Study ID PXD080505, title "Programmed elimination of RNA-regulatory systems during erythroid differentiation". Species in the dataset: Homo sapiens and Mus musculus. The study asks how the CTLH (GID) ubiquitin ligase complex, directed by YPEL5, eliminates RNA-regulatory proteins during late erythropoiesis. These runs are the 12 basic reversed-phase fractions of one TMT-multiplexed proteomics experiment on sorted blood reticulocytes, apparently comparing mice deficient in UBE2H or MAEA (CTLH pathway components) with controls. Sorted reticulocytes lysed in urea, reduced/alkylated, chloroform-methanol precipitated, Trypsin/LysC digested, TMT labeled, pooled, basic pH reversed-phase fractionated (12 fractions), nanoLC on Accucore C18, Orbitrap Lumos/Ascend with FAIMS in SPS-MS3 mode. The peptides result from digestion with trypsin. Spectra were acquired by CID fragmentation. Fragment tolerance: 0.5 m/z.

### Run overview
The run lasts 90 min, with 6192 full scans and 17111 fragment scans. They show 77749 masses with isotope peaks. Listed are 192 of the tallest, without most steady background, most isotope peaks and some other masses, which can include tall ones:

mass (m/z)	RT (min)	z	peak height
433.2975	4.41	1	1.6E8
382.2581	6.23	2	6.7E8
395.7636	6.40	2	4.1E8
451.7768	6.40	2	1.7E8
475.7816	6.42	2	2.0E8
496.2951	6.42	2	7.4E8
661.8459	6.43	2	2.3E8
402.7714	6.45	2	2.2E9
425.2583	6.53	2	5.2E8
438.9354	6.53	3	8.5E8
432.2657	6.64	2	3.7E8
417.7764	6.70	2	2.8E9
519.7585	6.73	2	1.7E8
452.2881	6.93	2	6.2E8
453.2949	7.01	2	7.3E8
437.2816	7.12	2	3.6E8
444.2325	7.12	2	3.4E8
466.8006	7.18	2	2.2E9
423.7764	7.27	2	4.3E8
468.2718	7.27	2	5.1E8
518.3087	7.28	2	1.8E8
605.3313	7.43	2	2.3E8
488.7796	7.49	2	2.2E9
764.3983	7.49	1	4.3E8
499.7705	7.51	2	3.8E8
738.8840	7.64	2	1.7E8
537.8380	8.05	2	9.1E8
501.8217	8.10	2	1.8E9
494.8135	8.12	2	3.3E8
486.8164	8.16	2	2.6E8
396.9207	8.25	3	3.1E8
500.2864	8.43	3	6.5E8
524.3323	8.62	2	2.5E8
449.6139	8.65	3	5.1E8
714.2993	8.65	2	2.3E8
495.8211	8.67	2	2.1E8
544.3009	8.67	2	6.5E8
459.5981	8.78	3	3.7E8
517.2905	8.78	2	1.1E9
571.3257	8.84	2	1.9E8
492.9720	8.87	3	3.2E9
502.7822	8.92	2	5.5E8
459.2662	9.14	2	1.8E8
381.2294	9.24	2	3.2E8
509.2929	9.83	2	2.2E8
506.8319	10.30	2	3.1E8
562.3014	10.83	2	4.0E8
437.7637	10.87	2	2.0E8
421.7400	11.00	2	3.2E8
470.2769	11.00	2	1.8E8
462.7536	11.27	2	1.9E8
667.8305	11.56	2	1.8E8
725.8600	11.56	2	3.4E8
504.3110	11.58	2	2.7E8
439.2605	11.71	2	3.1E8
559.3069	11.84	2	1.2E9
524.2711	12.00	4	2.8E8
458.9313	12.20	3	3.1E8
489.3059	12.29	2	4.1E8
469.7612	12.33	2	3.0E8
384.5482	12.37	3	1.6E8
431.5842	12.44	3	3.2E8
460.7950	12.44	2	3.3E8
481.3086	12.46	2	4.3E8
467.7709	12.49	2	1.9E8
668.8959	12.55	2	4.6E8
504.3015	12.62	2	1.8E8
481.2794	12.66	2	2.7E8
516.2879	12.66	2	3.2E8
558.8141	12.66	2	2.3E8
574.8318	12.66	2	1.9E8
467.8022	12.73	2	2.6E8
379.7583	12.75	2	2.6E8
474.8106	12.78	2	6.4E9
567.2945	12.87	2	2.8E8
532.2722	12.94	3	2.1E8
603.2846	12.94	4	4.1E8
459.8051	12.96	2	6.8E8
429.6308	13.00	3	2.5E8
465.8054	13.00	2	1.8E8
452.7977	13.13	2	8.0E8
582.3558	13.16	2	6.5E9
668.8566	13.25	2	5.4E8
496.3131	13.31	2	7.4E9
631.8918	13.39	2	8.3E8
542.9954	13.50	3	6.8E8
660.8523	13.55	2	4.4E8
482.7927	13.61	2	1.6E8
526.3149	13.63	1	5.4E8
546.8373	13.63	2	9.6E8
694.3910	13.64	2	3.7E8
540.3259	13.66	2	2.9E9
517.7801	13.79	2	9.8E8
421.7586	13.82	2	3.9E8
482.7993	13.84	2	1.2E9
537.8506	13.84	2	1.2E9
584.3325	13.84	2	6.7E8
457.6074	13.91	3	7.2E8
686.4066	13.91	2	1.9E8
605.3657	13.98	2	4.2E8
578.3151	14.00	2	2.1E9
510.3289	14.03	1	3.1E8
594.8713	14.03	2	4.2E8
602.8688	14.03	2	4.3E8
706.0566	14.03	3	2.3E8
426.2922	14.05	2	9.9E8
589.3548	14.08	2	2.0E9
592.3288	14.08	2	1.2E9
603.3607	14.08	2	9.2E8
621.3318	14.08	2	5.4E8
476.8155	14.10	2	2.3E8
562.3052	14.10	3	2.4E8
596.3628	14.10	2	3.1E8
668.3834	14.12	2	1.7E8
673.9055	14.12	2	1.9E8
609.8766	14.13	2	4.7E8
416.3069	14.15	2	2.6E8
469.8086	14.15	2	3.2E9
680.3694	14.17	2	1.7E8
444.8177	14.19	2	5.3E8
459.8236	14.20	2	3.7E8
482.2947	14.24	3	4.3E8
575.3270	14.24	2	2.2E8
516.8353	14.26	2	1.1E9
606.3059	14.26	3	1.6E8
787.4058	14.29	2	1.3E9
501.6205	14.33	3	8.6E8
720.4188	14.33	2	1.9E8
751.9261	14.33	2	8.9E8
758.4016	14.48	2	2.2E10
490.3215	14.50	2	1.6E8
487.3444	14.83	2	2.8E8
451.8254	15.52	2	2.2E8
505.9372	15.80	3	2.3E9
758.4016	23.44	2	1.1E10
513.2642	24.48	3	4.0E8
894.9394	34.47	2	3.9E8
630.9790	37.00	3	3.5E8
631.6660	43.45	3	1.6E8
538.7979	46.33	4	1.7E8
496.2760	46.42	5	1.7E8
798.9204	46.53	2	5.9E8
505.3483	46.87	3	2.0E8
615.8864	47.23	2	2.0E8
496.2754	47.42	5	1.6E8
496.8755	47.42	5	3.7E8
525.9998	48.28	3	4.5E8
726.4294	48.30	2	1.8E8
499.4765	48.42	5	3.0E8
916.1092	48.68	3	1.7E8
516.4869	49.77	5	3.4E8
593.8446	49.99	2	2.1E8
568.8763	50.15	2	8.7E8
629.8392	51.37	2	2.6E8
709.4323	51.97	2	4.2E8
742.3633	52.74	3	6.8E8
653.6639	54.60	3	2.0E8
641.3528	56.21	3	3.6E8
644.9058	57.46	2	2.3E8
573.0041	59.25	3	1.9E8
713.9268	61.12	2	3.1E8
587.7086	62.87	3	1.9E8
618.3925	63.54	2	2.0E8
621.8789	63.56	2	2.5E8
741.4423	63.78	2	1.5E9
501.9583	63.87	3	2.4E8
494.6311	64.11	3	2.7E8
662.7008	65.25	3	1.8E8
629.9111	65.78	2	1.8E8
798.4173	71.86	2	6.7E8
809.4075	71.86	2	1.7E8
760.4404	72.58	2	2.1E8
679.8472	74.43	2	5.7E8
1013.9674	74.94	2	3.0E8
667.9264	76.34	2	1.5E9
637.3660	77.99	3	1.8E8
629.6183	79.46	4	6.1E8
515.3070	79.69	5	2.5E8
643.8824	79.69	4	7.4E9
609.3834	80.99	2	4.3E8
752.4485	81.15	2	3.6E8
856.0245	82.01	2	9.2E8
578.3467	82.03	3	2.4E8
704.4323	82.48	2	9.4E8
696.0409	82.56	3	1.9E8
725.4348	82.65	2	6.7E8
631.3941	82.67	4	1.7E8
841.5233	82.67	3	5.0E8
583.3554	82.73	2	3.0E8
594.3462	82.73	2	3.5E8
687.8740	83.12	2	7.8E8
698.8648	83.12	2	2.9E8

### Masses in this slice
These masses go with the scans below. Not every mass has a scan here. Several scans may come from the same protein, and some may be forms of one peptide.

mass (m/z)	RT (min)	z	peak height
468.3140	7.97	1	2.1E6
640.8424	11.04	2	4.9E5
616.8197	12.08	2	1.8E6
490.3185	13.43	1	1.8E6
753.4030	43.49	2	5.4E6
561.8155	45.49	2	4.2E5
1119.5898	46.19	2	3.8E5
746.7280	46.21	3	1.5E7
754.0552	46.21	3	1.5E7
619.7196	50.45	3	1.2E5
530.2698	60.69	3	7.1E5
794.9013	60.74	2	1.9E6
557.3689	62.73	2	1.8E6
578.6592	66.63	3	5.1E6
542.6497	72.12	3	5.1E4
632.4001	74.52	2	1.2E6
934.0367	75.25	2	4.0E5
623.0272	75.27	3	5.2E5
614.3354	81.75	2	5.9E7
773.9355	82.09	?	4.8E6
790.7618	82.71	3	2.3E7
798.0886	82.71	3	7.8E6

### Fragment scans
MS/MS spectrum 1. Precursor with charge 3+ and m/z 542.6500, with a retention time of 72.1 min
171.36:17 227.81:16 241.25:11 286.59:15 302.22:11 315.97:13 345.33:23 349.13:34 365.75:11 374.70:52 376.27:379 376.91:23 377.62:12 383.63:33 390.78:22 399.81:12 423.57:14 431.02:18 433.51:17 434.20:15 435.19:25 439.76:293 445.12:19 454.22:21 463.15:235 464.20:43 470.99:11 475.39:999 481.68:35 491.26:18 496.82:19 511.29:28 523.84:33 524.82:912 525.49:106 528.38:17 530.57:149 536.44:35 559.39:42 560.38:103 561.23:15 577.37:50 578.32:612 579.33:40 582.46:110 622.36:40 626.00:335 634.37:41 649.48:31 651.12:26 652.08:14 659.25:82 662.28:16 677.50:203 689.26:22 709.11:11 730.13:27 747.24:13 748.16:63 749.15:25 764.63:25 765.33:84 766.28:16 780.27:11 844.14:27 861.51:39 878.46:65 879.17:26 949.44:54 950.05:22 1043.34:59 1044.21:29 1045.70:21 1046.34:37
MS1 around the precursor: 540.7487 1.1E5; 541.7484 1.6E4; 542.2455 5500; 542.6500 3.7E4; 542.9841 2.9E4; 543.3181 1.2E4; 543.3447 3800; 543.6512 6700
Fragment annotation: y1 +K(+229.16) (376.27) | y2 +S (463.15) | y3 +D (578.32) | y4 +V (677.50) | y6 +LA (861.51) | b4 (634.37) | b5 +M (765.33) | b6 +L (878.46) | b6^2+ (439.76) | b7 +A (949.44) | b7^2+ (475.39) | b8^2+ +V (524.82) | b9^2+ +D (582.46) | b10^2+ +S (626.00) | y3-H2O (560.38) | y2 13C (464.20) | y3-H2O 13C (561.23) | y3 13C (579.33) | b5 13C (766.28)
Peptide call: (+229.16)-GYIAMLAVDSK(+229.16)
How sure: 0.99
Protein: N-alpha-acetyltransferase 30 (Naa30, Q8CES0)

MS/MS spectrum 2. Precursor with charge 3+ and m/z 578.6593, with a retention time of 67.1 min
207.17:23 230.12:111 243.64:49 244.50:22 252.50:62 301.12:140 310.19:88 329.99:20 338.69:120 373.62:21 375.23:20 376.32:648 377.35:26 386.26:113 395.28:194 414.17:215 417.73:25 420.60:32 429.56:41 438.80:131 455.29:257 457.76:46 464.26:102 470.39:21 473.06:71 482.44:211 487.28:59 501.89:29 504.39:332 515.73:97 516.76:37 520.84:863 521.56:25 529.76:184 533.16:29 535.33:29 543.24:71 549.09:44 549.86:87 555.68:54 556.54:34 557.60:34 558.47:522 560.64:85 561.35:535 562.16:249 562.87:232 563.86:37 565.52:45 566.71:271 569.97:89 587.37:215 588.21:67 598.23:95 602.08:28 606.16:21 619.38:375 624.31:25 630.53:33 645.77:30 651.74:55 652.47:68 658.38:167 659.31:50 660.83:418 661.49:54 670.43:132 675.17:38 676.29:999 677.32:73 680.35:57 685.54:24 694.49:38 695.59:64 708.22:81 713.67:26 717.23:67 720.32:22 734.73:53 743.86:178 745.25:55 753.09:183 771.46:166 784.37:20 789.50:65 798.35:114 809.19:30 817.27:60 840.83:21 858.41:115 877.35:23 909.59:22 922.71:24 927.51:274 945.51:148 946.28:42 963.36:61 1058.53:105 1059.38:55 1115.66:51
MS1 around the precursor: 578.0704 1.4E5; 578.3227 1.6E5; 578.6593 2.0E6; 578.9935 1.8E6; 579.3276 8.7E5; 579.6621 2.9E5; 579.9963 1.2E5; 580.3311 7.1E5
Fragment annotation: y1 +K(+229.16) (376.32) | y3 +QG (561.35) | y5 +LD (789.50) | y5^2+ (395.28) | y10^2+ (660.83) | b7 (945.51) | b9^2+ +LD (587.37) | y5-H2O (771.46) | b7-H2O (927.51) | b7-H2O^2+ (464.26) | y4^2+ or b4^2+ (338.69) | b8-H2O^2+ or y8-H2O^2+ (520.84) | b8^2+ or y8^2+ (529.76) | y4-H2O or b4-H2O (658.38) | b4 or y4 (676.29) | b8 or y8 (1058.53) | y1 13C (377.35) | y3 13C (562.16)
Peptide call: (+229.16)-NANM(+15.99)VAVLDQGK(+229.16)
How sure: 0.85
Competing matches: (+229.16)-NANM(+15.99)VAVLDGQK(+229.16), 0.10
These differ by one swap of neighbours.
Protein: ATP-binding cassette sub-family B member 10, mitochondrial (ABCB10, Q9NRK6, Homo sapiens)

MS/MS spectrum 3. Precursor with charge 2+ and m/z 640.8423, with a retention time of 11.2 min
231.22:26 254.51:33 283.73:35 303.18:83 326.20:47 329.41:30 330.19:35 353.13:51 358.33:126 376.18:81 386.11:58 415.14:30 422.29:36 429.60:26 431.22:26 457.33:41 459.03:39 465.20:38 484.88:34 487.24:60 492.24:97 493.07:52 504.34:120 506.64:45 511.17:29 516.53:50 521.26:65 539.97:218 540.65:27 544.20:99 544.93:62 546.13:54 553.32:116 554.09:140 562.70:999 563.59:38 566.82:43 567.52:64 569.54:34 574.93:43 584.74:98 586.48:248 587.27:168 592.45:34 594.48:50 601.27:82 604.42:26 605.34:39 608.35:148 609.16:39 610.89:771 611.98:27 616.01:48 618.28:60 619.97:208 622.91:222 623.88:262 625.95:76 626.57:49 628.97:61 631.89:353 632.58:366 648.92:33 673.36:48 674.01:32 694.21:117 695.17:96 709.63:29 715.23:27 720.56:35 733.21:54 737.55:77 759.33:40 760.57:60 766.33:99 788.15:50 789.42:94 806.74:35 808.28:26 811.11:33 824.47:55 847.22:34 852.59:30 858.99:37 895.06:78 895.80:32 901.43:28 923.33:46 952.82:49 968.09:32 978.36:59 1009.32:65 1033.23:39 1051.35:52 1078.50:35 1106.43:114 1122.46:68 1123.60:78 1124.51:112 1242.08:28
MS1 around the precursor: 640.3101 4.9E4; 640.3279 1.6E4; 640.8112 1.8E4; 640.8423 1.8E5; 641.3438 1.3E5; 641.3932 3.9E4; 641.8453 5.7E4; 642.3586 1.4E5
Fragment annotation: y2 +QR (303.18) | y3 +Q (431.22) | y4 +L (544.20) | y6 +EE(+21.98) (824.47) | y7 +V (923.33) | b1 +(+229.16)-Q (358.33) | b2 +V (457.33) | b3 +E (586.48) | b6 +E(+21.98)LQ (978.36) | b7 +Q (1106.43) | a1 (330.19) | parent-H2O^2+ (631.89)
Peptide call: (+229.16)-QVEELQQR with a sodium ion in place of a proton (+21.982 Da); the site is not settled
How sure: 0.90
Protein: Partner of Y14 and mago (Pym1, Q8CHP5)

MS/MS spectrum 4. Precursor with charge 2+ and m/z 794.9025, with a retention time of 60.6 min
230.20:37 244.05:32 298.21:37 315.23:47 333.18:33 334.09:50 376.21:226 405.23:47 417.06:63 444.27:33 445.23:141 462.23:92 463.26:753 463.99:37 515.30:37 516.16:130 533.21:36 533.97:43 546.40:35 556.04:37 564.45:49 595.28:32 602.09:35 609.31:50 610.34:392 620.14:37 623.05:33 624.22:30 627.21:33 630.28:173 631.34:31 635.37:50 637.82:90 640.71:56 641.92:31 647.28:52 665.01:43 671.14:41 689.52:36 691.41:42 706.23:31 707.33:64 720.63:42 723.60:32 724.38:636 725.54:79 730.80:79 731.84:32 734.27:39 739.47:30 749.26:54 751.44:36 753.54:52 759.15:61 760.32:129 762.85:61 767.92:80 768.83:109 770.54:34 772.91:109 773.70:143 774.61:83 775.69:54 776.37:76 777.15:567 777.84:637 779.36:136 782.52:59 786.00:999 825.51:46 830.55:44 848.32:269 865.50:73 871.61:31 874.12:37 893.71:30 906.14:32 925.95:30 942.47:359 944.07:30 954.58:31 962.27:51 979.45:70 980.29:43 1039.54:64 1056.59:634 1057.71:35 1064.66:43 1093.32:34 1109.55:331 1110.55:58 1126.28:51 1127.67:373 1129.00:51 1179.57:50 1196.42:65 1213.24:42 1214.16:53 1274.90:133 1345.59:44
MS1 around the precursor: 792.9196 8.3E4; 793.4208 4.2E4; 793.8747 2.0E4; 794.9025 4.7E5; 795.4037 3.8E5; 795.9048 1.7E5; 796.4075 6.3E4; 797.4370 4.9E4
Fragment annotation: y1 +K(+229.16) (376.21) | y2 +S (463.26) | y3 +F (610.34) | y4 +N (724.38) | y6 +FA (942.47) | y7 +N (1056.59) | y8 +A (1127.67) | y9^2+ +F (637.82) | y10 +A (1345.59) | b2 +QD (244.05) | b3 +A (315.23) | b4 +F (462.23) | b5 +A (533.21) | b6 +N (647.28) | b8 +FA (865.50) | b9 +N (979.45) | y4-NH3 (707.33) | y7-NH3 (1039.54) | b5-NH3 (516.16) | b6-NH3 (630.28) | b7-H2O (776.37) | b8-NH3 (848.32) | b11-NH3 (1196.42) | b4-NH3 or y2-H2O (445.23) | parent-H2O^2+ (786.00) | b6-NH3 13C (631.34) | y4 13C (725.54) | b9 13C (980.29) | y7 13C (1057.71)
Peptide call: QDAFANFANFSK(+229.16)
How sure: 0.99
Protein: Clathrin interactor 1 (Clint1, Q99KN9)

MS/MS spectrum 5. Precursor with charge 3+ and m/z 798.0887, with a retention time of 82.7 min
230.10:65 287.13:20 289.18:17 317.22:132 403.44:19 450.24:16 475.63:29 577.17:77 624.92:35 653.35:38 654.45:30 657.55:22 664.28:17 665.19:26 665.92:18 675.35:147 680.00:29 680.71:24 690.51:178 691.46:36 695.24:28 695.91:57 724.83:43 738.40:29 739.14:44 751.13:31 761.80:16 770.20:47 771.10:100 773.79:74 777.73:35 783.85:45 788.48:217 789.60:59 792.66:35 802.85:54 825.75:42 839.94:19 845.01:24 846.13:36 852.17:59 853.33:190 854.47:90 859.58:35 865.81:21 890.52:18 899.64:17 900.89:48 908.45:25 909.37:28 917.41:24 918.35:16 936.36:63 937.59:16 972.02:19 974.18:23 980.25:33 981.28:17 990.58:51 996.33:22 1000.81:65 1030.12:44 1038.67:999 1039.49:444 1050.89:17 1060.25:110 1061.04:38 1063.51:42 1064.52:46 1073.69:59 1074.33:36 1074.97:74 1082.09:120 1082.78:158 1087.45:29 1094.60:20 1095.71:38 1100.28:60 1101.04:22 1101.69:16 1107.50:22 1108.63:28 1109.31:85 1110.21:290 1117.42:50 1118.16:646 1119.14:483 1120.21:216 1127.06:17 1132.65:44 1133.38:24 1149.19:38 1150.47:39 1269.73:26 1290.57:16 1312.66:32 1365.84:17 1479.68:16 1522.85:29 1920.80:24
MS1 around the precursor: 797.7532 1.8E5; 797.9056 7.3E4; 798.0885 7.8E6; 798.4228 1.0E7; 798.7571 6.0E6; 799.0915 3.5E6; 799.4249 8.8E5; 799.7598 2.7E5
Fragment annotation: y4 (450.24) | y6 +PQ (675.35) | y7 +L (788.48) | y9 +GE(+21.98) (996.33) | y15^2+ (852.17) | y18^2+ +PYL (1038.67) | b1 +(+229.16)-S (317.22) | b3 +PY (577.17) | b4 +L (690.51) | b5 +Y (853.33) | b7 +PL (1063.51) | b13^2+ (859.58) | y12-NH3 (1312.66) | y10 or b18^2+ (1109.31) | b4 13C (691.46) | y7 13C (789.60) | b5 13C (854.47)
Peptide call: (+229.16)-SPYLYPLYGLGELPQGFAR and a sodium ion in place of a proton (+21.982 Da), position not fixed by the fragments
How sure: 0.90
Protein: Rab GDP dissociation inhibitor beta (Gdi2, Q61598) (or a close relative)

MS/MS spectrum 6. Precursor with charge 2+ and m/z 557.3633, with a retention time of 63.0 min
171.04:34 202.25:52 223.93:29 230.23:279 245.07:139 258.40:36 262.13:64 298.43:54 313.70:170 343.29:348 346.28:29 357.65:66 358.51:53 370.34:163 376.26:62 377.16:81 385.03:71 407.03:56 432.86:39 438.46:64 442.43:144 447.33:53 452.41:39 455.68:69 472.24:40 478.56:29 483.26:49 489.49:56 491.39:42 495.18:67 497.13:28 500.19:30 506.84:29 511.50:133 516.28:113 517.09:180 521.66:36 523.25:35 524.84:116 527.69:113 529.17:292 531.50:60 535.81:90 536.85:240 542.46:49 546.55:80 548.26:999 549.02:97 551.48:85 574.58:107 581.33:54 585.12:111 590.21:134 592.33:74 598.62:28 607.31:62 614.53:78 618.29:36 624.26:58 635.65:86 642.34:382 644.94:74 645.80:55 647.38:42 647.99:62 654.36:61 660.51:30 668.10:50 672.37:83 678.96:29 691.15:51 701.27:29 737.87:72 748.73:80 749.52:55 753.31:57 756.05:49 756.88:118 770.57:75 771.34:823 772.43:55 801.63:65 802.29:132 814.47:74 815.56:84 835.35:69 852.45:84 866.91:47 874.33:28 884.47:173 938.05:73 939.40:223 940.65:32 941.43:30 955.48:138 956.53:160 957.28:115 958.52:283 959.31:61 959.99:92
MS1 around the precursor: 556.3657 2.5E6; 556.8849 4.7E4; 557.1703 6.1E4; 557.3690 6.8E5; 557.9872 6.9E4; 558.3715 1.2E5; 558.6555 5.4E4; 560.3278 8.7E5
Fragment annotation: y2 +SR (262.13) | y4 +PL (472.24) | y5 +L (585.12) | y6 +S (672.37) | y7 +V (771.34) | b1 +(+229.16)-L (343.29) | b2 +V (442.43) | b3 +S (529.17) | b4 +L (642.34) | b6 +PL (852.45) | b7 +S (939.40) | y2-NH3 (245.07) | y6-H2O (654.36) | b4-H2O (624.26) | parent-H2O^2+ (548.26) | y7 13C (772.43)
Peptide call: (+229.16)-LVSLPLSR
How sure: 0.95
Protein: Chromatin accessibility complex protein 1 (Chrac1, Q9JKP8)

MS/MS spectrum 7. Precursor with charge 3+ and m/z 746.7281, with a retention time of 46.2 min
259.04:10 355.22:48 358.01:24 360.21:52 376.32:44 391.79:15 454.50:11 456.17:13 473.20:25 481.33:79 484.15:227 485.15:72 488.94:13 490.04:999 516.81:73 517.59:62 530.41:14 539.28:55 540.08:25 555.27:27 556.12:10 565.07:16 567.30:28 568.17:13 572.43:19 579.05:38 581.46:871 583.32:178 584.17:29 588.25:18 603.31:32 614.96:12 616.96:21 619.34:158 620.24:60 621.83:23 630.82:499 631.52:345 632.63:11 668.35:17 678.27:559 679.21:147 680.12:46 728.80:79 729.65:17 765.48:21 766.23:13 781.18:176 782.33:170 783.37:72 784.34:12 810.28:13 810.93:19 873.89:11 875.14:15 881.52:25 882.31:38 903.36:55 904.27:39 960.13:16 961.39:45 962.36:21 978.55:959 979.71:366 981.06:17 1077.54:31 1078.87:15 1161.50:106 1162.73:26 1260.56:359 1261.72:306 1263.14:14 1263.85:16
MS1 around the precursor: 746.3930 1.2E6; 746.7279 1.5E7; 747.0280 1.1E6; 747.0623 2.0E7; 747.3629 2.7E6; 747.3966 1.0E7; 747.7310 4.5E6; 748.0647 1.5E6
Fragment annotation: y1 +K(+229.16) (376.32) | y3 +EN (619.34) | y4 +Y (782.33) | y5 +V (881.52) | y6 +P (978.55) | y7 +V (1077.54) | y7^2+ (539.28) | y11^2+ (781.18) | b4 (678.27) | b6 +PQ (903.36) | b7^2+ +E (516.81) | b8 +E (1161.50) | b8^2+ (581.46) | b9 +V (1260.56) | b9^2+ (630.82) | b11^2+ +PV (728.80) | y2-NH3 (473.20) | y6-NH3 (961.39) | b9-H2O^2+ (621.83) | y6^2+ or y2 (490.04) | y3 13C (620.24) | b4 13C (679.21) | y4 13C (783.37) | b6 13C (904.27) | y6-NH3 13C (962.36) | y6 13C (979.71) | b9 13C (1261.72)
Peptide call: (+229.16)-EGYVPQEEVPVYENK(+229.16)
How sure: 0.99
Protein: Partner of Y14 and mago (Pym1, Q8CHP5)

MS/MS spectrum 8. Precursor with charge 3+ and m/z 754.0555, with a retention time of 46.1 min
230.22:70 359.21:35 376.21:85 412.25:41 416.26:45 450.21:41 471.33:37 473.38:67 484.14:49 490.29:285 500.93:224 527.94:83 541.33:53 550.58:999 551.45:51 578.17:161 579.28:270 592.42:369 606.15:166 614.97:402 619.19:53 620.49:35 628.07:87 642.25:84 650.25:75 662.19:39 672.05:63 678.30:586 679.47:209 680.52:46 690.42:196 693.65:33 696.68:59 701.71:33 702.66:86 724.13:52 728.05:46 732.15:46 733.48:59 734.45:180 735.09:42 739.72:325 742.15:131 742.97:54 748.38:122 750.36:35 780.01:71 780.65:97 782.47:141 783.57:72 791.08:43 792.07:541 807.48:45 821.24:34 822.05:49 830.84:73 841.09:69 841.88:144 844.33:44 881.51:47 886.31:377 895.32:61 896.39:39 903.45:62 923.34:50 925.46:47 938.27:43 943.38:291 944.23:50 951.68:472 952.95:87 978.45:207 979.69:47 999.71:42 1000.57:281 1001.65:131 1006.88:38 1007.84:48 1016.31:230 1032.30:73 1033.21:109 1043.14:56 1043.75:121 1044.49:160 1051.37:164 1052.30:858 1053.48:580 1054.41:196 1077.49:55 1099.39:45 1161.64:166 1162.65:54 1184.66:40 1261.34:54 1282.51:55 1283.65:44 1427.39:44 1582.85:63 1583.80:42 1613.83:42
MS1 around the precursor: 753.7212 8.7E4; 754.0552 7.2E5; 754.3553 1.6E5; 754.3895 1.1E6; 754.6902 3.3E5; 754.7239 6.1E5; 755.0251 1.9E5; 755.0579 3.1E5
Fragment annotation: no assignments
Peptide call: no reliable match

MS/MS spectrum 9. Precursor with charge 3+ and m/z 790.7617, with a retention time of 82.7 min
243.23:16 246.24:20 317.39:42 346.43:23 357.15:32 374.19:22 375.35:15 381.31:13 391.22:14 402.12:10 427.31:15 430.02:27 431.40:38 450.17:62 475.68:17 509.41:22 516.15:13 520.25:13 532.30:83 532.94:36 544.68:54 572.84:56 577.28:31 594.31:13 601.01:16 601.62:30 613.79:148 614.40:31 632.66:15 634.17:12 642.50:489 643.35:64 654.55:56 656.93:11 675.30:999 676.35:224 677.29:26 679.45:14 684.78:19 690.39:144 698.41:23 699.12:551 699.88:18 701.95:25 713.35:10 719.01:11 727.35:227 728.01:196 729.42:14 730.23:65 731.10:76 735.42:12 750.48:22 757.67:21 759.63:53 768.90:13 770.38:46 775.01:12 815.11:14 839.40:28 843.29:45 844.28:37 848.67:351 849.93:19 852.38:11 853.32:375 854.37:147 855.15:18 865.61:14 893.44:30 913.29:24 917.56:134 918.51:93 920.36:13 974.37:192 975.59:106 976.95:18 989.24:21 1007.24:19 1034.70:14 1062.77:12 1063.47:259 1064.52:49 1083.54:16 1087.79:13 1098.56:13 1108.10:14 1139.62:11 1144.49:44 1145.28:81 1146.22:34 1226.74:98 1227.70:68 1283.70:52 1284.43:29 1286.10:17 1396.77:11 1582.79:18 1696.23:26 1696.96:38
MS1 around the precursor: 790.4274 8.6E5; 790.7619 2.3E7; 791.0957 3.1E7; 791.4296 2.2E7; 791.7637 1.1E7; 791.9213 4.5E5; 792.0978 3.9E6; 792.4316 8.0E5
Against scan 5, the neutral mass is about 21.98 Da lighter. The peaks in common include that scan's b3, b4, b5, b7, y4 and y6. Moved by the same mass, divided by the ion's charge: that scan's b13^2+ to 848.67, y9 to 974.37.
Fragment annotation: y4 (450.17) | y6 +PQ (675.30) | y8 +EL (917.56) | y9 +G (974.37) | y11 +GL (1144.49) | y11^2+ (572.84) | y12^2+ +Y (654.55) | y14^2+ +PL (759.63) | b3 +(+229.16)-SPY (577.28) | b4 +L (690.39) | b5 +Y (853.32) | b7 +PL (1063.47) | b7^2+ (532.30) | b8 +Y (1226.74) | b8^2+ (613.79) | b9 +G (1283.70) | b9^2+ (642.50) | b10^2+ +L (699.12) | b11^2+ +G (727.35) | b13^2+ +EL (848.67) | y7-H2O (770.38) | y13-H2O^2+ (701.95) | y14-H2O^2+ (750.48) | b13-H2O^2+ (839.40) | y6 13C (676.35) | b5 13C (854.37) | y8 13C (918.51) | b7 13C (1064.52) | b8 13C (1227.70)
Peptide call: (+229.16)-SPYLYPLYGLGELPQGFAR
How sure: 0.99
Protein: Rab GDP dissociation inhibitor beta (Gdi2, Q61598) (or a close relative)

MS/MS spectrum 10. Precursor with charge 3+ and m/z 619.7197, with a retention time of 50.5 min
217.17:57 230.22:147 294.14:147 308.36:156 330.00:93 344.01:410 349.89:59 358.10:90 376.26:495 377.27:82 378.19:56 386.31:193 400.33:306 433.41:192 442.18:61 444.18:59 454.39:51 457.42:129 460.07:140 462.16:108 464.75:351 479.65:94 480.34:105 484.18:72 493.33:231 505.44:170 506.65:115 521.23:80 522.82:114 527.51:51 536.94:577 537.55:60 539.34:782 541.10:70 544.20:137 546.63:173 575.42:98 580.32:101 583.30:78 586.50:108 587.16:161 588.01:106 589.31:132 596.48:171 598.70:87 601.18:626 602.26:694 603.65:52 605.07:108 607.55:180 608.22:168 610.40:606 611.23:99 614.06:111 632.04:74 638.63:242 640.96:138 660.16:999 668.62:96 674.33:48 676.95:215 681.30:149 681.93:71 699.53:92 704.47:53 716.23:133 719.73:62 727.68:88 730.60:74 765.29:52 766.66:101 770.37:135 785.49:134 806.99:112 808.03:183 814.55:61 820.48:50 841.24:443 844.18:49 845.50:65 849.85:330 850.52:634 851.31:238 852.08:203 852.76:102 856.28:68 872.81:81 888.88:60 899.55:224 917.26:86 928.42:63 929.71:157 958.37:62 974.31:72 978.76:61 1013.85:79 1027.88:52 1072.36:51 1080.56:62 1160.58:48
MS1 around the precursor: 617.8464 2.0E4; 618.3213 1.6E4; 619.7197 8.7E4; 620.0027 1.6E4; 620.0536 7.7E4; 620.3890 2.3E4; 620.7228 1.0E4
Fragment annotation: y1 +K(+229.16) (376.26) | y2 +Y (539.34) | y4 +FV (785.49) | y6 +GS (929.71) | y8^2+ +IE (586.50) | b2^2+ +(+229.16)-K(+229.16)V (344.01) | b3^2+ +I (400.33) | b5^2+ +EG (493.33) | b6^2+ +S (536.94) | b7^2+ +F (610.40) | b8^2+ +V (660.16) | parent-H2O^3+ (614.06) | y1 13C (377.27)
Peptide call: (+229.16)-K(+229.16)VIEGSFVYK(+229.16)
How sure: 0.99
Protein: Rab GDP dissociation inhibitor beta (Gdi2, Q61598)

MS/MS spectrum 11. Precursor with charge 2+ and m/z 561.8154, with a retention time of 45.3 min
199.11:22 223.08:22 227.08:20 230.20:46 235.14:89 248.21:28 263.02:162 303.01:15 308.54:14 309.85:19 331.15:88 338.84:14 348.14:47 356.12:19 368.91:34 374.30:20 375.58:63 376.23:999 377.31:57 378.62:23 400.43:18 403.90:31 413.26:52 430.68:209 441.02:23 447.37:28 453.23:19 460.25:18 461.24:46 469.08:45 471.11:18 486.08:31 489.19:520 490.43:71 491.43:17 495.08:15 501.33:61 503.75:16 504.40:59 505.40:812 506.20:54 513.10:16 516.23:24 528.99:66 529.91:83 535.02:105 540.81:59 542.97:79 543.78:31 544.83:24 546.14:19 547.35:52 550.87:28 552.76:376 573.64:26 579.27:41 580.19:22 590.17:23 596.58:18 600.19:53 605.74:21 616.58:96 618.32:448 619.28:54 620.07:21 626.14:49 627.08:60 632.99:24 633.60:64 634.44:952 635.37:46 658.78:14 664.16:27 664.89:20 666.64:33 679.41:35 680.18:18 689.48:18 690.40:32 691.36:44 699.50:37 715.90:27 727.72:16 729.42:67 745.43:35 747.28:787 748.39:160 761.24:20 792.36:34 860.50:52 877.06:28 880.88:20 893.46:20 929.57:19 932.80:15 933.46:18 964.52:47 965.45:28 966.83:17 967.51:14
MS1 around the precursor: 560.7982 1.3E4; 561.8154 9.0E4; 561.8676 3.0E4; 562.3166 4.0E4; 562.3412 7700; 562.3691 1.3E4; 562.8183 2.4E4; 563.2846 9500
Fragment annotation: y1 +K(+229.16) (376.23) | y2 +E (505.40) | y3 +E (634.44) | y5 +LL (860.50) | y5^2+ (430.68) | b2 +DF (263.02) | b4 +LL (489.19) | b5 +E (618.32) | b5-H2O (600.19) | a2 (235.14) | a3 (348.14) | a4 (461.24) | b6 or y4 (747.28) | parent-H2O^2+ (552.76) | y1 13C (377.31) | b5 13C (619.28) | y3 13C (635.37)
Peptide call: DFLLEEK(+229.16)
How sure: 0.99
Protein: Inhibitor of Bruton tyrosine kinase (Ibtk, Q6ZPR6)

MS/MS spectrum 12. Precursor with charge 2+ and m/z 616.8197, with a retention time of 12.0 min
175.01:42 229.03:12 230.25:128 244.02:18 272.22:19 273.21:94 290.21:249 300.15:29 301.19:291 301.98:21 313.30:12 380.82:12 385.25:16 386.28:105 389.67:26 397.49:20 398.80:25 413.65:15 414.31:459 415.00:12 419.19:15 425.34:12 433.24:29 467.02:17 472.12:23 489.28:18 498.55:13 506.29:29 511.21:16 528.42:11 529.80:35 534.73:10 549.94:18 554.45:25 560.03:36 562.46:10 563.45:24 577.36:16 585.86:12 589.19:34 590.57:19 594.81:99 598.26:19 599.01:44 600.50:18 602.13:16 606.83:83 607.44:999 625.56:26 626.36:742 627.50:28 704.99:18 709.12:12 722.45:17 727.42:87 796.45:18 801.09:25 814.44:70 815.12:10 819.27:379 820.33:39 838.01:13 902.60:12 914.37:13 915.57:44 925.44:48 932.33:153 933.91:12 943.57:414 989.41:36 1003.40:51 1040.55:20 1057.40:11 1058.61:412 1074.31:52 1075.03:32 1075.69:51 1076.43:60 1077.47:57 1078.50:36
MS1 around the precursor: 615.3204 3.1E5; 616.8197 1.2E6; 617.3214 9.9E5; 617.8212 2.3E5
Fragment annotation: y1 +R (175.01) | y2 +D (290.21) | y4 +SE (506.29) | y5 +T (607.44) | y7 +PD (819.27) | y8 +L (932.33) | b1 +(+229.16)-A (301.19) | b2 +L (414.31) | b4 +PD (626.36) | b5 +T (727.42) | b6 +S (814.44) | b7 +E (943.57) | b8 +D (1058.61) | y5-H2O (589.19) | b7-H2O (925.44) | b8-H2O (1040.55) | a1 (273.21) | a2 (386.28) | b4 13C (627.50) | y7 13C (820.33)
Peptide call: (+229.16)-ALPDTSEDR
How sure: 0.99
Protein: Striatin (Strn, O55106)

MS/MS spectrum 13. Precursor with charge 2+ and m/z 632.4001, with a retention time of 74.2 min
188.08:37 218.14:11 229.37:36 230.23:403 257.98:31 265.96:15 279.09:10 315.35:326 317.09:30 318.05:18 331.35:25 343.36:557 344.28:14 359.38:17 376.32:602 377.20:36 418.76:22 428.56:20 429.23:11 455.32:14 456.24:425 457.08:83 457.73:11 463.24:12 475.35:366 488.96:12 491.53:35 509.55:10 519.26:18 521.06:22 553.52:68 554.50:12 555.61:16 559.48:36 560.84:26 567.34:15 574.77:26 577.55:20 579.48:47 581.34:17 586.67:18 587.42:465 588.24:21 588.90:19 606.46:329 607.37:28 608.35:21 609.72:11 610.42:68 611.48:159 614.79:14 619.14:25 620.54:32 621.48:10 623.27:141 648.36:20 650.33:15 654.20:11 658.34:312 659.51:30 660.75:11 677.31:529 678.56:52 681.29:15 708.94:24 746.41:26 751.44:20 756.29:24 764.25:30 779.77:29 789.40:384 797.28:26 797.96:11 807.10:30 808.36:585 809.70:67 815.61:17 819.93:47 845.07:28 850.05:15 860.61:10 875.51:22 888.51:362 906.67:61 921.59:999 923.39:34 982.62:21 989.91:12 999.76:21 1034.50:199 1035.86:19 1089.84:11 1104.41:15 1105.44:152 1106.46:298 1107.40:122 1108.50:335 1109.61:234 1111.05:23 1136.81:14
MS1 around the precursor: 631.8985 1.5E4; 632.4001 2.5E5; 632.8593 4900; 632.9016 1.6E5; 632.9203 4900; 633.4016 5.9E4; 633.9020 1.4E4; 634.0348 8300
Fragment annotation: y1 +K(+229.16) (376.32) | y2 +V (475.35) | y3 +M (606.46) | y4 +A (677.31) | y5 +M (808.36) | y6 +I (921.59) | b1 +(+229.16)-I (343.36) | b2 +I (456.24) | b3 +M (587.42) | b4 +A (658.34) | b5 +M (789.40) | b6 +V (888.51) | a1 (315.35) | a3 (559.48) | parent-H2O^2+ (623.27) | y1 13C (377.20) | b2 13C (457.08) | b3 13C (588.24) | y3 13C (607.37) | b4 13C (659.51)
Peptide call: (+229.16)-IIMAMVK(+229.16)
How sure: 0.99
Protein: Adenylosuccinate lyase (Adsl, P54822)

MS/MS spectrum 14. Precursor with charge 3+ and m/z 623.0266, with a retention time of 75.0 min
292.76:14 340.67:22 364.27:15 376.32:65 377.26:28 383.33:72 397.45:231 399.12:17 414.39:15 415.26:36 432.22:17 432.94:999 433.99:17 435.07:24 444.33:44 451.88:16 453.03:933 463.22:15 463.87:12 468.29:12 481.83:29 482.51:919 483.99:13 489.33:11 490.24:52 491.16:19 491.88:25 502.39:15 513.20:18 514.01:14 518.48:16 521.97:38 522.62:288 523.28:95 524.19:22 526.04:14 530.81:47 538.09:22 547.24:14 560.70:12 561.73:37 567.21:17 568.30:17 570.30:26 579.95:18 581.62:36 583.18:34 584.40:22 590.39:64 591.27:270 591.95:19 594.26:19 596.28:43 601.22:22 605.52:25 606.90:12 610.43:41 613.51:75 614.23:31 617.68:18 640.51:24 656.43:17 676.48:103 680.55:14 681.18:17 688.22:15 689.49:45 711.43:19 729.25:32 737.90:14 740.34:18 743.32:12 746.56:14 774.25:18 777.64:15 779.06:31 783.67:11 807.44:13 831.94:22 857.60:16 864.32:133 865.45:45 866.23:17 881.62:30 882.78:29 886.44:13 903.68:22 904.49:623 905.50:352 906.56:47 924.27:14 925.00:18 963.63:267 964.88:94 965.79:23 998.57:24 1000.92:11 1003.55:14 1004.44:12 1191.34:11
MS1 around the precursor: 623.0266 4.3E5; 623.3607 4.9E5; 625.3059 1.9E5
Fragment annotation: y1 +K(+229.16) (376.32) | y2 +N (490.24) | y3 +W (676.48) | y5 +PM (904.49) | y5^2+ (453.03) | y7^2+ +AV (538.09) | b6^2+ (397.45) | b7 +A (864.32) | b7^2+ (432.94) | b8 +V (963.63) | b8^2+ (482.51) | b9^2+ +P (530.81) | b11^2+ +MW (689.49) | y2 13C (491.16) | b7 13C (865.45) | y5 13C (905.50)
Peptide call: (+229.16)-APQGPLAVPMWNK(+229.16)
How sure: 0.99
Protein: Inhibitor of Bruton tyrosine kinase (Ibtk, Q6ZPR6)

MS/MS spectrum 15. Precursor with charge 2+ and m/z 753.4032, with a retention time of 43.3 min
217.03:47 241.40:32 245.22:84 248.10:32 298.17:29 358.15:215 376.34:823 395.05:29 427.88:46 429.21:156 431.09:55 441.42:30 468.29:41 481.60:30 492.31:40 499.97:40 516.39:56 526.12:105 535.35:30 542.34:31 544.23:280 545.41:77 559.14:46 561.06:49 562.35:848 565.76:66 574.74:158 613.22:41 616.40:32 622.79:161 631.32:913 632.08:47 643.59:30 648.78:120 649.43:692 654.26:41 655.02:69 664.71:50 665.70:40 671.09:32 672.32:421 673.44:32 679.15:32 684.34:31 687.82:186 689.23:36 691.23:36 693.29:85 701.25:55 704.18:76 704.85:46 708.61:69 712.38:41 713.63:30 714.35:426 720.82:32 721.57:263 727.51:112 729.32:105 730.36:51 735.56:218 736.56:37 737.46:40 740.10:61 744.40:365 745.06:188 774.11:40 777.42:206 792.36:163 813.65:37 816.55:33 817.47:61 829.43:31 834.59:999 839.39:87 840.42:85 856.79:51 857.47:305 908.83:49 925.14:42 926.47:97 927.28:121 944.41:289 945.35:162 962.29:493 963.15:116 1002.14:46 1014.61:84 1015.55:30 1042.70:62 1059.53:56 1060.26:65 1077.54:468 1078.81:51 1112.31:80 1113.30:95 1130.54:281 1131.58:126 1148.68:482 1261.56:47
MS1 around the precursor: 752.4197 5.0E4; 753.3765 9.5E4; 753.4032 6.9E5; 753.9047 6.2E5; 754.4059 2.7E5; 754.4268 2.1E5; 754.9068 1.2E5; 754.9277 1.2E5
Fragment annotation: y1 +K(+229.16) (376.34) | y2 +W (562.35) | y3 +S (649.43) | y4 +Q (777.42) | y5 +G (834.59) | y7 +DQ (1077.54) | y8 +A (1148.68) | y8^2+ (574.74) | y10^2+ +LL (687.82) | b2 +ML (245.22) | b3 +L (358.15) | b4 +A (429.21) | b5 +D (544.23) | b6 +Q (672.32) | b7 +G (729.32) | b8 +Q (857.47) | b9 +S (944.41) | b10 +W (1130.54) | y5-NH3 (817.47) | y7-H2O (1059.53) | b6-H2O (654.26) | b7-NH3 (712.38) | b8-H2O (839.39) | b9-H2O (926.47) | a8 (829.43) | y9^2+ or y3-H2O (631.32) | parent-H2O^2+ (744.40) | b6 13C (673.44) | b7 13C (730.36) | b9 13C (945.35)
Peptide call: MLLADQGQSWK(+229.16)
How sure: 0.99
Protein: Glutathione S-transferase P 1 (Gstp1, P19157) (or a close relative)

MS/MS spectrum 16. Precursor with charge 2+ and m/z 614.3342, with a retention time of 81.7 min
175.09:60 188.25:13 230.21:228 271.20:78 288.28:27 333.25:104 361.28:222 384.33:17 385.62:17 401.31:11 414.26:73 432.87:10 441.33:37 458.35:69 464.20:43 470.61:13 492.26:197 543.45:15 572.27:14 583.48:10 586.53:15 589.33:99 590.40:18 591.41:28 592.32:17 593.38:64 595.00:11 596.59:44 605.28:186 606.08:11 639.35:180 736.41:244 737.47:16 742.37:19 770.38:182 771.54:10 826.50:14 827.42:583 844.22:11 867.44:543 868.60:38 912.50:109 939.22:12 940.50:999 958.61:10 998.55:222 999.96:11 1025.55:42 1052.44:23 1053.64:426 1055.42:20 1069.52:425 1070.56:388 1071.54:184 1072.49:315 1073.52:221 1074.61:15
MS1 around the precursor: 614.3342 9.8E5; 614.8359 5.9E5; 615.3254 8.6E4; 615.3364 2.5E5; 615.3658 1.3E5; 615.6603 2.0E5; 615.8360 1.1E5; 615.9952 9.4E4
Fragment annotation: y1 +R (175.09) | y2 +I (288.28) | y3 +L (401.31) | y4 +G (458.35) | y5 +M (589.33) | y6 +F (736.41) | y7 +M (867.44) | b1 +(+229.16)-M (361.28) | b2 +M (492.26) | b3 +F (639.35) | b4 +M (770.38) | b5 +G (827.42) | b6 +L (940.50) | b7 +I (1053.64) | y2-NH3 (271.20) | y4-NH3 (441.33) | a1 (333.25) | a2 (464.20) | a6 (912.50) | a7 (1025.55) | parent-H2O^2+ (605.28) | y5 13C (590.40) | y6 13C (737.47) | b4 13C (771.54) | y7 13C (868.60)
Peptide call: (+229.16)-MMFMGLIR
How sure: 0.99
Protein: Peroxiredoxin-like 2A (Prxl2a, Q9CYH2)

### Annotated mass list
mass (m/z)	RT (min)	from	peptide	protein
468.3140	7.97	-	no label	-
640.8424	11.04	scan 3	(+229.16)-QVEELQQR plus a sodium ion in place of a proton (+21.982 Da), site not determined	Pym1
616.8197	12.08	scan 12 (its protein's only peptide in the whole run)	(+229.16)-ALPDTSEDR	Strn (rests on one peptide)
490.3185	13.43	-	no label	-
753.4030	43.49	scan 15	MLLADQGQSWK(+229.16)	Gstp1 (or a close relative)
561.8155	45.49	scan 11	DFLLEEK(+229.16)	Ibtk
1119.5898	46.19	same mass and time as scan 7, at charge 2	(+229.16)-EGYVPQEEVPVYENK(+229.16)	Pym1
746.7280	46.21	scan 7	(+229.16)-EGYVPQEEVPVYENK(+229.16)	Pym1
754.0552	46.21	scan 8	no label	-
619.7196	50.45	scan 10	(+229.16)-K(+229.16)VIEGSFVYK(+229.16)	Gdi2
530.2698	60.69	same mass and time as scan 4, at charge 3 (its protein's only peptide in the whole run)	QDAFANFANFSK(+229.16)	Clint1 (rests on one peptide)
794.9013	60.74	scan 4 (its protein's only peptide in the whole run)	QDAFANFANFSK(+229.16)	Clint1 (rests on one peptide)
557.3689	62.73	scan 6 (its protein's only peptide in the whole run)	(+229.16)-LVSLPLSR	Chrac1 (rests on one peptide)
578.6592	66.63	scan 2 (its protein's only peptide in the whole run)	(+229.16)-NANM(+15.99)VAVLDQGK(+229.16)	ABCB10 (rests on one peptide)
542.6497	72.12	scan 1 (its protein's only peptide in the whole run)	(+229.16)-GYIAMLAVDSK(+229.16)	Naa30 (rests on one peptide)
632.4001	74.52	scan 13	(+229.16)-IIMAMVK(+229.16)	Adsl
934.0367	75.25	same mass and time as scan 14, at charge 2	(+229.16)-APQGPLAVPMWNK(+229.16)	Ibtk
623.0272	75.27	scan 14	(+229.16)-APQGPLAVPMWNK(+229.16)	Ibtk
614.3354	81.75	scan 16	(+229.16)-MMFMGLIR	Prxl2a
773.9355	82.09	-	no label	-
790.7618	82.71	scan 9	(+229.16)-SPYLYPLYGLGELPQGFAR	Gdi2 (or a close relative)
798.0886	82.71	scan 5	(+229.16)-SPYLYPLYGLGELPQGFAR with a sodium ion in place of a proton (+21.982 Da) (unlocalised)	Gdi2 (or a close relative)

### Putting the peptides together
- Scans 3 and 7: 2 peptides of Partner of Y14 and mago (Pym1, Q8CHP5). These scans cover residues 34-48 and 162-169 of its 203 residues.
- Scans 5, 9 and 10: 2 peptides of Rab GDP dissociation inhibitor beta (Gdi2, Q61598). These scans cover residues 103-112 and 222-240 of its 445 residues. 1 of the peptides could also come from a close relative.
- Scans 11 and 14: 2 peptides of Inhibitor of Bruton tyrosine kinase (Ibtk, Q6ZPR6). These scans cover residues 1205-1211 and 1337-1349 of its 1352 residues.